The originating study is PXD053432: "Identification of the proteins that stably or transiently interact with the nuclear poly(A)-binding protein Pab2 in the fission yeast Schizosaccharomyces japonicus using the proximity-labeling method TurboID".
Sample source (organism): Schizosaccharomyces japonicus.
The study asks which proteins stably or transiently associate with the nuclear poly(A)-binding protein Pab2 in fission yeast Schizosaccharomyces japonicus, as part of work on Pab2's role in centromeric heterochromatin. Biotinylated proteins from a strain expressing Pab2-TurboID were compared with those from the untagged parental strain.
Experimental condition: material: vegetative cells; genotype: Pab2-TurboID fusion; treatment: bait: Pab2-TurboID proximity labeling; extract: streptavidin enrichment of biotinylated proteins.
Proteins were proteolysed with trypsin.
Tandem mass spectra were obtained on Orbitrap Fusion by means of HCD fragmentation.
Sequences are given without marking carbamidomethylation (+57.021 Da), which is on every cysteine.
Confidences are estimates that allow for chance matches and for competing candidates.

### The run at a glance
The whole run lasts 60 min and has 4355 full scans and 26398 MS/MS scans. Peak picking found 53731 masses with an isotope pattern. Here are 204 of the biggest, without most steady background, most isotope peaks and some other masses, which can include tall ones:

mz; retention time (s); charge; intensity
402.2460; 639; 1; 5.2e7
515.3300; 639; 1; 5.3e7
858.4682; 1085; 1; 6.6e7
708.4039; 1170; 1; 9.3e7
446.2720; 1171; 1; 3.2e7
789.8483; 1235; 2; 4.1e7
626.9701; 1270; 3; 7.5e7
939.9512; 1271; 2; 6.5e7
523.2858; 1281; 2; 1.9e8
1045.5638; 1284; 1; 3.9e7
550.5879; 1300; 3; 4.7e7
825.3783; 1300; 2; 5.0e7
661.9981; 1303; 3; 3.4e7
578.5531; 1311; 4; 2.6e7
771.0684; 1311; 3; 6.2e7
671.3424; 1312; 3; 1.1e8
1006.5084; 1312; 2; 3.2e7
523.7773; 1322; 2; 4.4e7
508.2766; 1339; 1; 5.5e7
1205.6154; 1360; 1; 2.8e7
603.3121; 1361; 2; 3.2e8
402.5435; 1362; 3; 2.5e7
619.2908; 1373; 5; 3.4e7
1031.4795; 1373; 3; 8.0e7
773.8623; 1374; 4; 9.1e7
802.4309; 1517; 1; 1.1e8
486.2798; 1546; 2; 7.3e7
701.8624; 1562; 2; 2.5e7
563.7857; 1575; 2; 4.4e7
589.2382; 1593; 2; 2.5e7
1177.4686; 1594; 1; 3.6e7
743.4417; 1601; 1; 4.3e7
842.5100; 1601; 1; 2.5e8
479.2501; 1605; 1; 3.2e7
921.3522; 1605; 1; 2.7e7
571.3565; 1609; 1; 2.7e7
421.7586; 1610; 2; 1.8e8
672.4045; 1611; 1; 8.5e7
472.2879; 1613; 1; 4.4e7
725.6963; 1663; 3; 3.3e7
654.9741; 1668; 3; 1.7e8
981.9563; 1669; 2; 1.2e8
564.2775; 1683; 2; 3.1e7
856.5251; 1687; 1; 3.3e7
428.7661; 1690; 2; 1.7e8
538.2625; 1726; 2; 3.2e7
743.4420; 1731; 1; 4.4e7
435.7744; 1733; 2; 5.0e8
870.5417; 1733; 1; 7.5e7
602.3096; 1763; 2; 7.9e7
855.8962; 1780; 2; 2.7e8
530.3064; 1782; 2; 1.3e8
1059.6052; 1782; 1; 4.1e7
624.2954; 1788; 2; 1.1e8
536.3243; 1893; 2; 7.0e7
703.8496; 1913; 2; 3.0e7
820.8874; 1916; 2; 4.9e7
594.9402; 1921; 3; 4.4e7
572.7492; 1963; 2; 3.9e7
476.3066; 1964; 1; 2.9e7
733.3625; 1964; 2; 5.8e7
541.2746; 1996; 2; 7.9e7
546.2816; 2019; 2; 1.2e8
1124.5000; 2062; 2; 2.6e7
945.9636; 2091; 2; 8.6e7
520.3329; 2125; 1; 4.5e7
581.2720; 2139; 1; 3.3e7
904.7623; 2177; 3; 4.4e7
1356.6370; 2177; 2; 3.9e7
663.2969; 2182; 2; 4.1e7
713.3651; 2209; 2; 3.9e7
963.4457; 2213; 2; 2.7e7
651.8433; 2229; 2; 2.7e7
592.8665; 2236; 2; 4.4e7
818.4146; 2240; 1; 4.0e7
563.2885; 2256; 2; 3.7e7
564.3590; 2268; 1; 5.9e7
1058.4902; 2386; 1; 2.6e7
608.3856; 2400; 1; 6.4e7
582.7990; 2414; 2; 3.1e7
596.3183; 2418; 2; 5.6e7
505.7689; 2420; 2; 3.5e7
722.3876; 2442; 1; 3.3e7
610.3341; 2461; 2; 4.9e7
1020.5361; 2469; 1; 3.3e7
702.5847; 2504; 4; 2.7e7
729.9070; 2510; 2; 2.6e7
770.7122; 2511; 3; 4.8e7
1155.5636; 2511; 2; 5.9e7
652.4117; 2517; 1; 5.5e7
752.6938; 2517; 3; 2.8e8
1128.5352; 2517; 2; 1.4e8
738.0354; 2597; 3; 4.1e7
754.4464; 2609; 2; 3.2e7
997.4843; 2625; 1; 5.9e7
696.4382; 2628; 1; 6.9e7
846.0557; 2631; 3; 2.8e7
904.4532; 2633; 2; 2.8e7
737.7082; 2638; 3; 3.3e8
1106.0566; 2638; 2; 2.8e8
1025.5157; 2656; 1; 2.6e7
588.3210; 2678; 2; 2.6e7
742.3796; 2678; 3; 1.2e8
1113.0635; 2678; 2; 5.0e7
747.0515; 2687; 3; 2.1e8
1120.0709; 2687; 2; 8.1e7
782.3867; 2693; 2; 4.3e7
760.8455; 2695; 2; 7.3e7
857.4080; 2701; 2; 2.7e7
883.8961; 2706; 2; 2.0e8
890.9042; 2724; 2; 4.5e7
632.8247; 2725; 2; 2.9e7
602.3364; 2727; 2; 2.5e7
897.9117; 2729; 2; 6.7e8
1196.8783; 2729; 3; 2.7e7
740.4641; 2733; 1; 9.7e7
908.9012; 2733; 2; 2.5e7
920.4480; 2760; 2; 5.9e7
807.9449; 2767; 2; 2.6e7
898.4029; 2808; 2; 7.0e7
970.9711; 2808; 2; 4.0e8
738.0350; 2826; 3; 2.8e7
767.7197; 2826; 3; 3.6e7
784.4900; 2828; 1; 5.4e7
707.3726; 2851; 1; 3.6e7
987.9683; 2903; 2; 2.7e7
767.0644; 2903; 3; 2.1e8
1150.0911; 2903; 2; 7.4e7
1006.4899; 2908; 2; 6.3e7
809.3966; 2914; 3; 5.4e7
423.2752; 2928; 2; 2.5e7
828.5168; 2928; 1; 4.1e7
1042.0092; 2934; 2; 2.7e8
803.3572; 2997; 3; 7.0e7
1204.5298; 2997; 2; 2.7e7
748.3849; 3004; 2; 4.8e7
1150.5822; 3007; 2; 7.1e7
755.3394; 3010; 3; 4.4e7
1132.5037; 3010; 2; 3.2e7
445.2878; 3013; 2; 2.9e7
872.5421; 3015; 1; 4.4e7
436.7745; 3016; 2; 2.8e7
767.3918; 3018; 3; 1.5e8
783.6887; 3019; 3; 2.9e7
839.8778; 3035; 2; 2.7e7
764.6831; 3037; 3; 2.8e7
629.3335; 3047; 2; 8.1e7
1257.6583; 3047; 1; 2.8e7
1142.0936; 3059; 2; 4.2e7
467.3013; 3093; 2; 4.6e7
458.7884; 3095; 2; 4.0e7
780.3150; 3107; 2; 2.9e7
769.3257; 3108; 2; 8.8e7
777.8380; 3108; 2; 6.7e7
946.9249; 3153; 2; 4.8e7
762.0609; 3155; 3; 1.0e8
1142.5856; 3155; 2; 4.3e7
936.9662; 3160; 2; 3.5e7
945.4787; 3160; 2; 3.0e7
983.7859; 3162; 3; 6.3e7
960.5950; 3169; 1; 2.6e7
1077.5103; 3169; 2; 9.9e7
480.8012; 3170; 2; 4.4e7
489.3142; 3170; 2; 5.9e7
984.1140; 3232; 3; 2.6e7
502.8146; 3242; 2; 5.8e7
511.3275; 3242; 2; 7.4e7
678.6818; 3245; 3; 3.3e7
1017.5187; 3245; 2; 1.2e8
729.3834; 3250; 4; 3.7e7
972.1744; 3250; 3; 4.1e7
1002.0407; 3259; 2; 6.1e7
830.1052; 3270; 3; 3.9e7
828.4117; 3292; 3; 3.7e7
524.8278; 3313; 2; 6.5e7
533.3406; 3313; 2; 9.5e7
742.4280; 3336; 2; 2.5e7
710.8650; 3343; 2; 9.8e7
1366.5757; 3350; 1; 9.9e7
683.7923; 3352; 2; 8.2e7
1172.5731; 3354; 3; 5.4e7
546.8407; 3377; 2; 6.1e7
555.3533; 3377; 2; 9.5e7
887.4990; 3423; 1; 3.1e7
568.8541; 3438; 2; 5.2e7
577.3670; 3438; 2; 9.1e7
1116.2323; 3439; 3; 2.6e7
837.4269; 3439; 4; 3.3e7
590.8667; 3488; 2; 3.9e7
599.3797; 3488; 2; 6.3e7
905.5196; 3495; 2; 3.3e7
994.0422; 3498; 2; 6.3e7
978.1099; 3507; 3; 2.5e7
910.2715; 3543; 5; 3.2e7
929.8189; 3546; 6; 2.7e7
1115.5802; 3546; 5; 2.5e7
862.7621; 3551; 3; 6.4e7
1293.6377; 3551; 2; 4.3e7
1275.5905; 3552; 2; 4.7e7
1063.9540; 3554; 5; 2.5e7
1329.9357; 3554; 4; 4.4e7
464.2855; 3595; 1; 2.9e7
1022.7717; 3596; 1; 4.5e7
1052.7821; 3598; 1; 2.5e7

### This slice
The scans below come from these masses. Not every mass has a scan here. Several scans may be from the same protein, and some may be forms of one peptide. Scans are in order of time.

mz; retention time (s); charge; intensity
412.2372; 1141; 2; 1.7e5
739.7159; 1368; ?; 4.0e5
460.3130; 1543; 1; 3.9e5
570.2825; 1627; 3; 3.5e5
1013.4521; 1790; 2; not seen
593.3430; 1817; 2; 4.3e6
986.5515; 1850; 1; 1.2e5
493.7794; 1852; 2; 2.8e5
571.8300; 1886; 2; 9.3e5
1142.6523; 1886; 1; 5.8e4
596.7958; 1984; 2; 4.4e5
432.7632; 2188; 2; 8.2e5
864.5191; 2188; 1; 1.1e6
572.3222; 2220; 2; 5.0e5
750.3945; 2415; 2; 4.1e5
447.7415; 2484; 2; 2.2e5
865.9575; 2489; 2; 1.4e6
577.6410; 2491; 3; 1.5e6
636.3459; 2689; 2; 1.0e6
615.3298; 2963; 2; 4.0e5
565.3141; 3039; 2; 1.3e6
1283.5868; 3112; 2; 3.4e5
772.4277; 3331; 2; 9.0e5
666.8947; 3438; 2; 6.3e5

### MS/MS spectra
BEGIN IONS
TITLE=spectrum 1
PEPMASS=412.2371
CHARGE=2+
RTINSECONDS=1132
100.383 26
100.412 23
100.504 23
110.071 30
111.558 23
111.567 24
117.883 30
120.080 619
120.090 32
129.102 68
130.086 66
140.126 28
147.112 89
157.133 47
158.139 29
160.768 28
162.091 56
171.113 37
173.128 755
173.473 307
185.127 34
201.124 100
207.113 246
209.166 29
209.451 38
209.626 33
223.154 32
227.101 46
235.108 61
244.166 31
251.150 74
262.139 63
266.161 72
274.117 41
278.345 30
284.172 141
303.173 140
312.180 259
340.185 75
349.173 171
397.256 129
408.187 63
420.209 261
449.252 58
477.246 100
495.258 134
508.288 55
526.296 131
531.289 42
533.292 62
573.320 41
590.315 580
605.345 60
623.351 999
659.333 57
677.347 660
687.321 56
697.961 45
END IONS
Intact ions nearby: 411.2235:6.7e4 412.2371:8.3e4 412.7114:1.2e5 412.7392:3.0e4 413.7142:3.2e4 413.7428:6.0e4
Assigned peaks: y1 at 147.112; y2 at 284.172; y3 at 397.256; y4 at 526.296; y5 at 623.351; y5²⁺ at 312.180; b2 at 201.124; y1-H2O at 129.102; y1-NH3 at 130.086; y2-H2O at 266.161; y4-H2O at 508.288; y5-H2O at 605.345; y5-H2O²⁺ at 303.173; a2 at 173.128; IPE internal at 340.185; PELH internal at 477.246; imm H at 110.071
Candidate peptides:
1. SIPELHK: very strong, 98%
Source protein: Inosine-5'-monophosphate dehydrogenase (gua1, B6K0A5)
Probable co-eluting peptide: FSGLASDK, 2+, precursor 412.71. Ions: b2 at 235.108; y2 at 262.139; y3 at 349.173; y4 at 420.209; y5 at 533.292; y6 at 590.315; y7 at 677.347

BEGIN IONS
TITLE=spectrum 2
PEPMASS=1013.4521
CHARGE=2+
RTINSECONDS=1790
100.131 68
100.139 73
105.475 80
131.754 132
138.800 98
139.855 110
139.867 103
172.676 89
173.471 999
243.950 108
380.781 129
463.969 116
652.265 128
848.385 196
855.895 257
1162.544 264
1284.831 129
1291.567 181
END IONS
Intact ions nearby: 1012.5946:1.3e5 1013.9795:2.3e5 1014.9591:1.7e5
Assigned peaks: y8 at 848.385; y12 at 1162.544; y13 at 1291.567
Candidate peptides:
1. GMGSIAAM(ox)EGTGVNENASTGR: very weak, 30%
2. GM(ox)GSIAAMEGTGVNENASTGR: very weak, 25%
The site of the modification is ambiguous.
Source protein: Inosine-5'-monophosphate dehydrogenase (gua1, B6K0A5), if the peptide is right

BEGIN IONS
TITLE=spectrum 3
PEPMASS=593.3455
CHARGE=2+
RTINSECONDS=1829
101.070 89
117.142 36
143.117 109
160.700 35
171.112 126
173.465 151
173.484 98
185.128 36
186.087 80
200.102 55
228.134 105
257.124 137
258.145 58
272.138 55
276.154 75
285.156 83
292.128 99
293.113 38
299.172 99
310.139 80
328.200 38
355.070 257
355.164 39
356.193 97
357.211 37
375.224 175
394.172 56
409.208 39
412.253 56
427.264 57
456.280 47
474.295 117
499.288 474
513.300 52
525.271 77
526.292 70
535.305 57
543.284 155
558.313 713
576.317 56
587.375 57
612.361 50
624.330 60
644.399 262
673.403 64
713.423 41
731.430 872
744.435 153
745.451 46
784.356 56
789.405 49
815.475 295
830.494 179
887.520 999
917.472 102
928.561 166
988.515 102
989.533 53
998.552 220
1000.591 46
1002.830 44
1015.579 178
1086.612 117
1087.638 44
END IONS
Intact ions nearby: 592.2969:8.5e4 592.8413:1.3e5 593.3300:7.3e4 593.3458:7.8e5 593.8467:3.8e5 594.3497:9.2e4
Assigned peaks: y2 at 276.154; y3 at 375.224; y4 at 474.295; y5 at 587.375; y6 at 644.399; y7 at 731.430; y8 at 830.494; y9 at 887.520; y10 at 1015.579; y11 at 1086.612; b2 at 171.112; b3 at 299.172; b4 at 356.193; y2-H2O at 258.145; y3-H2O at 357.211; y4-H2O at 456.280; y7-H2O at 713.423; y10-NH3 at 998.552; y10-H2O²⁺ at 499.288; y11-NH3²⁺ at 535.305; b6-NH3 at 525.271; a2 at 143.117; a4 at 328.200; AQ internal at 200.102; QGV internal at 285.156; imm Q at 101.070
Candidate peptides:
1. VAQGVSGLVVEK: very strong, 99%
Source protein: Inosine-5'-monophosphate dehydrogenase (gua1, B6K0A5)
Probable co-eluting peptide: NAAIAASQAIVR, 2+, precursor 592.84. Ions: b2 at 186.087; b3 at 257.124; y6 at 673.403; y7 at 744.435; y8 at 815.475; y9 at 928.561

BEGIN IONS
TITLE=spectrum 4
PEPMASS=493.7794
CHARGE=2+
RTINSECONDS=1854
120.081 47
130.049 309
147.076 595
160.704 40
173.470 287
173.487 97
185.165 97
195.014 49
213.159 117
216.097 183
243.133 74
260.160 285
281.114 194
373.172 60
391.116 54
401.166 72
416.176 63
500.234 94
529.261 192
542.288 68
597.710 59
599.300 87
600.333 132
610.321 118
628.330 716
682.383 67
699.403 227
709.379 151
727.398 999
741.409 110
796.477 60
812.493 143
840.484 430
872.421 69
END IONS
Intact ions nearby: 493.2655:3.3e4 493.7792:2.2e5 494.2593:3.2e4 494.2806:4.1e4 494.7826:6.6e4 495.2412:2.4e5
Assigned peaks: y1 at 147.076; y2 at 260.160; b4 at 416.176; b5 at 529.261; b6 at 628.330; b7 at 727.398; b8 at 840.484; y1-NH3 at 130.049; y2-NH3 at 243.133; b6-H2O at 610.321; a6 at 600.333; a7 at 699.403; a8 at 812.493; IV-CO internal at 185.165; IV internal at 213.159; GDDI internal at 401.166
Candidate peptides:
1. KGDDIVVIQ: very strong, 99%
Source protein: Pyruvate kinase (pyk1, B6K173)

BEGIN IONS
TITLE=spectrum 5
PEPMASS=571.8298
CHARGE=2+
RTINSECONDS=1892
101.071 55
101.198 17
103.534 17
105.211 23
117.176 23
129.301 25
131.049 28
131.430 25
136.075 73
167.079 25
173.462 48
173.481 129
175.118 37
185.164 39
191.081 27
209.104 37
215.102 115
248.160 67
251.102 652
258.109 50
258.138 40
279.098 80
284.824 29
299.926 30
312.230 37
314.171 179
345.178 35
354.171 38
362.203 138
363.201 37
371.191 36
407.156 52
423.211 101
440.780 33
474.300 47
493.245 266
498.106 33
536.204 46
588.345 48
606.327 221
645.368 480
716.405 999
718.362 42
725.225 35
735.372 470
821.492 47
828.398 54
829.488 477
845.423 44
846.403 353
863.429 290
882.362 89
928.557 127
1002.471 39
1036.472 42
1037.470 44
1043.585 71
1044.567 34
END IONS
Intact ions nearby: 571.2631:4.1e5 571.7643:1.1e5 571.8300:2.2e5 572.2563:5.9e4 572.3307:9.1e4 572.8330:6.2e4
Assigned peaks: y1 at 175.118; y4 at 474.300; y5 at 588.345; y6 at 645.368; y7 at 716.405; y8 at 829.488; y9 at 928.557; y10 at 1043.585; b2 at 215.102; b3 at 314.171
Candidate peptides:
1. VDVIAGNVVTR: very strong, 99%
Source protein: Inosine-5'-monophosphate dehydrogenase (gua1, B6K0A5)
Probable co-eluting peptide: DYQELMNTK, 2+, precursor 571.26. Ions: y2 at 248.160; b2 at 279.098; y3 at 362.203; b3 at 407.156; y4 at 493.245; y5 at 606.327; y6 at 735.372; y7 at 863.429

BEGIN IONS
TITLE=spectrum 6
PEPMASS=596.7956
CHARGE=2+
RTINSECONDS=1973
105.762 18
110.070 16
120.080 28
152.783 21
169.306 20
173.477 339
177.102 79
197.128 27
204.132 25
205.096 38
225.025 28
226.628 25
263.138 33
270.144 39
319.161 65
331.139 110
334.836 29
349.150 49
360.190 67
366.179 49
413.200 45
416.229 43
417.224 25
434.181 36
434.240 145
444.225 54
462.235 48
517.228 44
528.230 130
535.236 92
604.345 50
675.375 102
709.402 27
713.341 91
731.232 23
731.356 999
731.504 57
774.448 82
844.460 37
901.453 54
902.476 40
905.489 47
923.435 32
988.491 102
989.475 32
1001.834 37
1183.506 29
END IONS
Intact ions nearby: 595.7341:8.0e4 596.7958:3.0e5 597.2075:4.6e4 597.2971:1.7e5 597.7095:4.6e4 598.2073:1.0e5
Assigned peaks: y2 at 204.132; y3 at 319.161; y4 at 434.181; y5 at 535.236; y7 at 731.356; y7²⁺ at 366.179; y9 at 901.453; y10 at 988.491; b2 at 205.096; b4 at 349.150; b5 at 462.235; y5-H2O at 517.228; y7-H2O at 713.341; b4-H2O at 331.139; b5-H2O at 444.225; a2 at 177.102; a5 at 434.240; PV internal at 197.128; PVTD internal at 413.200; PVTDN(deam) internal at 528.230; imm F at 120.080
Candidate peptides:
1. GFSGIPVTDN(deam)GK: very strong, 98%
Source protein: Inosine-5'-monophosphate dehydrogenase (gua1, B6K0A5)

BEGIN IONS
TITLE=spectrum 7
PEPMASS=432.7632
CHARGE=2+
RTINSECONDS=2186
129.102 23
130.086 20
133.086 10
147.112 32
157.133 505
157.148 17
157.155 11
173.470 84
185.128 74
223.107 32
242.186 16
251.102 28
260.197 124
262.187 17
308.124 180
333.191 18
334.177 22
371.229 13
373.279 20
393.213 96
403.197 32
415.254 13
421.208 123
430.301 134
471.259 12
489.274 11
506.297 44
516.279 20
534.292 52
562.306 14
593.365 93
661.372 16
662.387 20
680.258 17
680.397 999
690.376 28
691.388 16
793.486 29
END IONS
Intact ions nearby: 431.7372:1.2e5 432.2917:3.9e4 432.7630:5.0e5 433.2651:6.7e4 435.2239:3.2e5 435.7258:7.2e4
Assigned peaks: y1 at 147.112; y2 at 260.197; y3 at 373.279; y4 at 430.301; y5 at 593.365; y6 at 680.397; y7 at 793.486; b2 at 185.128; y1-H2O at 129.102; y1-NH3 at 130.086; y2-H2O at 242.186; y6-H2O at 662.387; a2 at 157.133; SY-CO internal at 223.107; SY internal at 251.102; SYG internal at 308.124; YGL internal at 334.177; ISYG internal at 421.208
Candidate peptides:
1. AISYGLLK: very strong, 99%
Source protein: Pyruvate kinase (pyk1, B6K173)

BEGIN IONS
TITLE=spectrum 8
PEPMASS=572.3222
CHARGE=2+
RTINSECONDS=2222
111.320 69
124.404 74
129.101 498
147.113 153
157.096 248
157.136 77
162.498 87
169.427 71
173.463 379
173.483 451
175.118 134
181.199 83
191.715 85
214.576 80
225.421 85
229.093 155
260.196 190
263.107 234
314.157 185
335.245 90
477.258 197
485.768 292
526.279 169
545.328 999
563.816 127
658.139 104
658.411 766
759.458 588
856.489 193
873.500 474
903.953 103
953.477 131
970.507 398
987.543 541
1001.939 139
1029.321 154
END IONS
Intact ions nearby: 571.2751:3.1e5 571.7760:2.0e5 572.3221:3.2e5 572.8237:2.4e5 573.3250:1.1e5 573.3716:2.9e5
Assigned peaks: y1 at 147.113; y2 at 260.196; y5 at 545.328; y6 at 658.411; y7 at 759.458; y8 at 873.500; y9 at 987.543; b2 at 157.096; a2 at 129.101; NN internal at 229.093
Candidate peptides:
1. GVNNTIGEVLK: very strong, 99%
Source protein: Inosine-5'-monophosphate dehydrogenase (gua1, B6K0A5)

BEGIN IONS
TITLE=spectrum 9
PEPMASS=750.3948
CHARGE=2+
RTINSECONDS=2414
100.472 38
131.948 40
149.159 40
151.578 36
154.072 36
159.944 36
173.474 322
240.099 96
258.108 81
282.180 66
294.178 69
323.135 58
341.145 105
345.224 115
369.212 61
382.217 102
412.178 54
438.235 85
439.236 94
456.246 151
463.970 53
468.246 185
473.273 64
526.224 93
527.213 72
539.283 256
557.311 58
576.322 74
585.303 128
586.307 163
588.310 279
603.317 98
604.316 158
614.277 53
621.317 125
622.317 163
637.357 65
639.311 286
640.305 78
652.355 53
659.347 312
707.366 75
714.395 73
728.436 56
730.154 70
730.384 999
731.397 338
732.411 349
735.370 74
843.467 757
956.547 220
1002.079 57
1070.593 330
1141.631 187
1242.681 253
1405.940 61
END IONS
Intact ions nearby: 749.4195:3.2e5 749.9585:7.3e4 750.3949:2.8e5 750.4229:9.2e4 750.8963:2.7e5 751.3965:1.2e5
Assigned peaks: y3 at 345.224; y6 at 588.310; y7 at 659.347; y8 at 730.384; y9 at 843.467; y10 at 956.547; y11 at 1070.593; y12 at 1141.631; y13 at 1242.681; b2 at 258.108; b2-H2O at 240.099; b3-H2O at 341.145; b4-H2O at 412.178; b5-H2O at 526.224; b5-NH3 at 527.213; b6-H2O at 639.311
Candidate peptides:
1. EQTANLIAAGADGLR: very strong, 99%
Source protein: Inosine-5'-monophosphate dehydrogenase (gua1, B6K0A5)

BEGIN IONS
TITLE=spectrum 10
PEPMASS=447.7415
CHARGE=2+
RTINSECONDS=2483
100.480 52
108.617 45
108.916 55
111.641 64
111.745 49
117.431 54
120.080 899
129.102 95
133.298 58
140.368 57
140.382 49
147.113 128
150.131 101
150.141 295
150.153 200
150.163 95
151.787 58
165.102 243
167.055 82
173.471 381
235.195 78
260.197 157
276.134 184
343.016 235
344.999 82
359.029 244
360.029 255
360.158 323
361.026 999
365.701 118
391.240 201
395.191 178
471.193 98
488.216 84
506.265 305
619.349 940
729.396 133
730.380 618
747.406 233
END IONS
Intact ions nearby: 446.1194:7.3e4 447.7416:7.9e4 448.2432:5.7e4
Assigned peaks: y1 at 147.113; y2 at 260.197; y3 at 391.240; y4 at 506.265; y5 at 619.349; y6 at 747.406; b2 at 276.134; y1-H2O at 129.102; y6-H2O at 729.396; y6-NH3 at 730.380; IDM internal at 360.158; QIDM internal at 488.216; imm F at 120.080
Candidate peptides:
1. FQIDMIK: very strong, 99%
Source protein: Inosine-5'-monophosphate dehydrogenase (gua1, B6K0A5)

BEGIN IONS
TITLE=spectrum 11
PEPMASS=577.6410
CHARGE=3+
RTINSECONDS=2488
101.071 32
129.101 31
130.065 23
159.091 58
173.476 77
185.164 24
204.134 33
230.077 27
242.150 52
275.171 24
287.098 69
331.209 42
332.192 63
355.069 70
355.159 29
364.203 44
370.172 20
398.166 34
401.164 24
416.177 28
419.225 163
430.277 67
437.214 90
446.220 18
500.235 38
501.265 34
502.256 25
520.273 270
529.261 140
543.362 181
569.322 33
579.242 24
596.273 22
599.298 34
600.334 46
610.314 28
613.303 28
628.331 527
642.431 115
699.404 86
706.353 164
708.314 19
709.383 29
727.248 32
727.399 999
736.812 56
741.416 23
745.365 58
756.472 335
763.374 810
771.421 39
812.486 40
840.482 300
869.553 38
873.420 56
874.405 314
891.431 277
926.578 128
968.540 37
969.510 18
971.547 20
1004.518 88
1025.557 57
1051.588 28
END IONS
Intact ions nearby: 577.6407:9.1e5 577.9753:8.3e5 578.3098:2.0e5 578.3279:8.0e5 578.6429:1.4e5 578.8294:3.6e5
Against scan 4, the neutral mass is about 744.36 Da heavier. Shared peaks include scan 4's b4, b5, b6, b7 and b8. Shifted by that mass: scan 4's y1 to 891.431 (y9 here), y2 to 1004.518 (y10 here).
Assigned peaks: y2 at 204.134; y3 at 275.171; y4 at 332.192; y5 at 419.225; y6 at 520.273; y7 at 706.353; y8 at 763.374; y9 at 891.431; y9²⁺ at 446.220; y10 at 1004.518; b4 at 416.177; b5 at 529.261; b6 at 628.331; b7 at 727.399; b7²⁺ at 364.203; b8 at 840.482; b9 at 968.540; b10 at 1025.557; y1-H2O at 129.101; y8-H2O at 745.365; y9-H2O at 873.420; y9-NH3 at 874.405; y9-H2O²⁺ at 437.214; b4-H2O at 398.166; b6-H2O at 610.314; b7-H2O at 709.383; a5 at 501.265; a6 at 600.334; a7 at 699.404; a8 at 812.486; IQ internal at 242.150; GDDI internal at 401.164; imm Q at 101.071; imm W at 159.091
Candidate peptides:
1. KGDDIVVIQGWTSGAGK: very strong, 99%
Source protein: Pyruvate kinase (pyk1, B6K173)
Probable co-eluting peptide: DNGLNVIVGVR, 2+, precursor 578.33. Ions: b2 at 230.077; b3 at 287.098; y3 at 331.209; y4 at 430.277; y5 at 543.362; y6 at 642.431; y7 at 756.472; y8 at 869.553; y9 at 926.578

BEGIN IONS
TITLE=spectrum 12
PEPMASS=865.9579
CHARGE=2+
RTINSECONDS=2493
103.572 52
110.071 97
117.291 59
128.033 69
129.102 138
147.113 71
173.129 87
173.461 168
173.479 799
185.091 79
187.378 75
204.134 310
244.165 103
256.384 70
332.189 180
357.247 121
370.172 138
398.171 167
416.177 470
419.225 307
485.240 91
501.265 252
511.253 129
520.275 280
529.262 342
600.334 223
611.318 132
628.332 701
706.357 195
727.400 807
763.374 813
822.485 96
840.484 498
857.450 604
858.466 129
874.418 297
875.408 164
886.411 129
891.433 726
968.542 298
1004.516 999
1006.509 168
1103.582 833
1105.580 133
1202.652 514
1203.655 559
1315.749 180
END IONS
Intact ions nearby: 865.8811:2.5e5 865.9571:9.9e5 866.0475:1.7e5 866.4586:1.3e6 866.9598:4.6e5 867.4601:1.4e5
Same neutral mass as scan 11, in a different charge state and at about the same time. The peaks in common include scan 11's y2, y4, y5, y6, y7, y8, y9 and y10.
Assigned peaks: y1 at 147.113; y2 at 204.134; y4 at 332.189; y5 at 419.225; y6 at 520.275; y7 at 706.357; y8 at 763.374; y9 at 891.433; y10 at 1004.516; y11 at 1103.582; y12 at 1202.652; y13 at 1315.749; b4 at 416.177; b5 at 529.262; b6 at 628.332; b7 at 727.400; b8 at 840.484; b9 at 968.542; y1-H2O at 129.102; b4-H2O at 398.171; b5-H2O at 511.253; a5 at 501.265; a6 at 600.334; p-NH3²⁺ at 857.450; y12 13C at 1203.655
Candidate peptides:
1. KGDDIVVIQGWTSGAGK: very strong, 99%
Source protein: Pyruvate kinase (pyk1, B6K173)

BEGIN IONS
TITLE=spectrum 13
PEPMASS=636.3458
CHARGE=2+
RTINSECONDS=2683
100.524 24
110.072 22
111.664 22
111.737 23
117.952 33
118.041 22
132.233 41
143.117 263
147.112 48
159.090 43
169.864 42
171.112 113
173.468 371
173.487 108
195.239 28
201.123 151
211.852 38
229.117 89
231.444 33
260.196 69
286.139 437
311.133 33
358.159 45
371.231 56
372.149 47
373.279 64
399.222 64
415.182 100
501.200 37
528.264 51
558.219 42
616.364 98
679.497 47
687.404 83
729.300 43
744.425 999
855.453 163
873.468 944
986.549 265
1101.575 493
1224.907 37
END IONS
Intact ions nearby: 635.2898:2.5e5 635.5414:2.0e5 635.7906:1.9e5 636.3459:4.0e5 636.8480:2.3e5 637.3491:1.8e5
Assigned peaks: y1 at 147.112; y2 at 260.196; y3 at 373.279; y5 at 616.364; y6 at 687.404; y7 at 744.425; y8 at 873.468; y9 at 986.549; y10 at 1101.575; b2 at 171.112; b3 at 286.139; b4 at 399.222; b5 at 528.264; y8-H2O at 855.453; a2 at 143.117; a4 at 371.231; ID-CO internal at 201.123; ID internal at 229.117; DLE internal at 358.159; EGAN internal at 372.149; DLEG internal at 415.182
Candidate peptides:
1. GIDLEGANEILK: very strong, 99%
Source protein: Inosine-5'-monophosphate dehydrogenase (gua1, B6K0A5)

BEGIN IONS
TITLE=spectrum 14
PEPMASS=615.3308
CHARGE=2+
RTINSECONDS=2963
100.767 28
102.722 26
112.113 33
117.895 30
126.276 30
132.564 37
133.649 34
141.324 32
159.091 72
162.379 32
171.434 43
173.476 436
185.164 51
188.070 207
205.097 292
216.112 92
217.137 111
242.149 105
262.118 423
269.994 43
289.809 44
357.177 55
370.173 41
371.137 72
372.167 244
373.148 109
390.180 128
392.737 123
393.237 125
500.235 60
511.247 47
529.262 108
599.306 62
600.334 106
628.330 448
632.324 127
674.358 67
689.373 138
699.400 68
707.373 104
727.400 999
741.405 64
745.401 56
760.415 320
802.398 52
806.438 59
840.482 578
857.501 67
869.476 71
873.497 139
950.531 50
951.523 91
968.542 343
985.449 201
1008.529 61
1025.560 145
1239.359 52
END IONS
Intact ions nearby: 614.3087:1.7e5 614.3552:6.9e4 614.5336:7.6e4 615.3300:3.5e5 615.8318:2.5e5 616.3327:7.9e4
Compared with scan 4, this peptide measures about 243.10 Da heavier. Shared peaks include that scan's b5, b6, b7 and b8. Shifted by that mass: that scan's y1 to 390.180 (y3 here).
Assigned peaks: y1 at 205.097; y2 at 262.118; y3 at 390.180; b5 at 529.262; b6 at 628.330; b7 at 727.400; b8 at 840.482; b9 at 968.542; b10 at 1025.560; y3-H2O at 372.167; y3-NH3 at 373.148; b5-H2O at 511.247; b9-H2O at 950.531; b9-NH3 at 951.523; b10-NH3 at 1008.529; a6 at 600.334; a7 at 699.400; IQ internal at 242.149; imm W at 159.091
Candidate peptides:
1. KGDDIVVIQGW: very strong, 99%
Source protein: Pyruvate kinase (pyk1, B6K173)

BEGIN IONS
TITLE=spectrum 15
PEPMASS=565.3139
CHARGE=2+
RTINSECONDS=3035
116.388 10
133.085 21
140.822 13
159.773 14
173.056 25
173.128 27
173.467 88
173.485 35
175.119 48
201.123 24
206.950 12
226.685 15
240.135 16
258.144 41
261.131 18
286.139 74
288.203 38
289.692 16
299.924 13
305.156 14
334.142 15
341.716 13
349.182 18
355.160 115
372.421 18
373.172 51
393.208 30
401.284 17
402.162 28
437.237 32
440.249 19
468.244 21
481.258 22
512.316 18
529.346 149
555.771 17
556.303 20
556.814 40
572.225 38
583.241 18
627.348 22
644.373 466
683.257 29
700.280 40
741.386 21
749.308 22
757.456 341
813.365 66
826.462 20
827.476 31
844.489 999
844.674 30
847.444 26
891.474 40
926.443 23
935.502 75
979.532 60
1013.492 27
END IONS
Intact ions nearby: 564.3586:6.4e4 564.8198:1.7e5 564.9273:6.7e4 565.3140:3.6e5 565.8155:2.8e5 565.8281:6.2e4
Assigned peaks: y1 at 175.119; y2 at 288.203; y3 at 401.284; y4 at 529.346; y5 at 644.373; y6 at 757.456; y7 at 844.489; b2 at 173.056; b3 at 286.139; b4 at 373.172; y4-NH3 at 512.316; y5-NH3 at 627.348; b4-H2O at 355.160; b5-H2O at 468.244; a3 at 258.144; LS-CO internal at 173.128; LS internal at 201.123
Candidate peptides:
1. DGLSIDQLIR: very strong, 99%
Source protein: Inosine-5'-monophosphate dehydrogenase (gua1, B6K0A5)

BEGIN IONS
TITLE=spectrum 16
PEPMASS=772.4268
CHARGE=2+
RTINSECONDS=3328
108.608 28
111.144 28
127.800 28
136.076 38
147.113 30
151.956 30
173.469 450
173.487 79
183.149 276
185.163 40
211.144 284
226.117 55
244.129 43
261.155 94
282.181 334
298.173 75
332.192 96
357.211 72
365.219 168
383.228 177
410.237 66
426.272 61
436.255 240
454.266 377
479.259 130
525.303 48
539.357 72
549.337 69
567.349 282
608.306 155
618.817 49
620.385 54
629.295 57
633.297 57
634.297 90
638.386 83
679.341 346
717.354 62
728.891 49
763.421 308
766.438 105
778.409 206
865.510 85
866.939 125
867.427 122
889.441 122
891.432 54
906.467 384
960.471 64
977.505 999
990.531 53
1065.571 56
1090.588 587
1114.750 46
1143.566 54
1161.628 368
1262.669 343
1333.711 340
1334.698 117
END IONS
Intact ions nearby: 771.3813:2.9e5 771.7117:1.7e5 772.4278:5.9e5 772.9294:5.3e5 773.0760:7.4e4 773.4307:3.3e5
Assigned peaks: y1 at 147.113; y2 at 261.155; y3 at 332.192; y4 at 479.259; y5 at 608.306; y6 at 679.341; y7 at 778.409; y8 at 906.467; y9 at 977.505; y10 at 1090.588; y11 at 1161.628; y12 at 1262.669; y13 at 1333.711; b2 at 211.144; b3 at 282.181; b4 at 383.228; b5 at 454.266; b6 at 567.349; b7 at 638.386; b8 at 766.438; b9 at 865.510; y2-NH3 at 244.129; y8-NH3 at 889.441; y9-NH3 at 960.471; b4-H2O at 365.219; b5-H2O at 436.255; b6-H2O at 549.337; a2 at 183.149; a5 at 426.272; a6 at 539.357; p-H2O²⁺ at 763.421; LATA internal at 357.211
Candidate peptides:
1. PLATAIAQVAEFANK: very strong, 99%
Source protein: Inosine-5'-monophosphate dehydrogenase (gua1, B6K0A5)

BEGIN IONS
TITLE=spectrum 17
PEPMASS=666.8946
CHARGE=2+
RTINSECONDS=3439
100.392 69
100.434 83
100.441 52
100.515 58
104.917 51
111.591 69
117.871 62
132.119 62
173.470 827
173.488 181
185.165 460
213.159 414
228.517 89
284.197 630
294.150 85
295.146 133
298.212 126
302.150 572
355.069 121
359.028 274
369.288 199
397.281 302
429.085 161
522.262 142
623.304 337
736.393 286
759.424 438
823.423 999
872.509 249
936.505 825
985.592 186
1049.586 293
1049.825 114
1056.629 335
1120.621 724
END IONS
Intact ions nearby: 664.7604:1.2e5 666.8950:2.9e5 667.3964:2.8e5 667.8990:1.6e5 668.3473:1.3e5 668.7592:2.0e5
Assigned peaks: y2 at 294.150; y4 at 522.262; y5 at 623.304; y6 at 736.393; y7 at 823.423; y8 at 936.505; y9 at 1049.586; y10 at 1120.621; b2 at 213.159; b3 at 284.197; b4 at 397.281; y7-CH4SO at 759.424; y8-CH4SO at 872.509; y9-CH4SO at 985.592; y10-CH4SO at 1056.629; a2 at 185.165; a4 at 369.288; ALL internal at 298.212
Candidate peptides:
1. LVALLSLTDLM(ox)K: very strong, 99%
Source protein: Inosine-5'-monophosphate dehydrogenase (gua1, B6K0A5)

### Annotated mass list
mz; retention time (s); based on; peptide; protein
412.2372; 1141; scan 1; SIPELHK; gua1
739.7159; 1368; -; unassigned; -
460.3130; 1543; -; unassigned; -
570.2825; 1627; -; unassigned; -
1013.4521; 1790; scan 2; GMGSIAAM(ox)EGTGVNENASTGR (only a guess); gua1, if the peptide is right
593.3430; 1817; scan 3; VAQGVSGLVVEK; gua1
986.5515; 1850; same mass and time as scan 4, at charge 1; KGDDIVVIQ; pyk1
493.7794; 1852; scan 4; KGDDIVVIQ; pyk1
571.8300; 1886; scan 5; VDVIAGNVVTR; gua1
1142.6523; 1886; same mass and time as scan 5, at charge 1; VDVIAGNVVTR; gua1
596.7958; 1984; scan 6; GFSGIPVTDN(deam)GK; gua1
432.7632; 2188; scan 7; AISYGLLK; pyk1
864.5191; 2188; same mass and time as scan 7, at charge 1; AISYGLLK; pyk1
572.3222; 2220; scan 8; GVNNTIGEVLK; gua1
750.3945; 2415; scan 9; EQTANLIAAGADGLR; gua1
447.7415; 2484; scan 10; FQIDMIK; gua1
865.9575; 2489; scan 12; KGDDIVVIQGWTSGAGK; pyk1
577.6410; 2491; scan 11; KGDDIVVIQGWTSGAGK; pyk1
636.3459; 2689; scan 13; GIDLEGANEILK; gua1
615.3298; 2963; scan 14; KGDDIVVIQGW; pyk1
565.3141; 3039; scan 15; DGLSIDQLIR; gua1
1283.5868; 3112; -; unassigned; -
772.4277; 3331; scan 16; PLATAIAQVAEFANK; gua1
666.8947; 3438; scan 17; LVALLSLTDLM(ox)K; gua1

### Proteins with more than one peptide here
- Scans 1, 3, 5, 6, 8, 9, 10, 13, 15, 16 and 17: 11 peptides of Inosine-5'-monophosphate dehydrogenase (gua1, B6K0A5). These scans cover residues 21-30, 129-139, 145-156, 195-206, 222-233, 287-293, 302-327, 347-361, 448-459 and 484-490 of its 523 residues. Scan 2 may belong here too.
- Scans 4, 7, 11, 12 and 14: 4 peptides of Pyruvate kinase (pyk1, B6K173). These scans cover residues 478-502 of its 511 residues.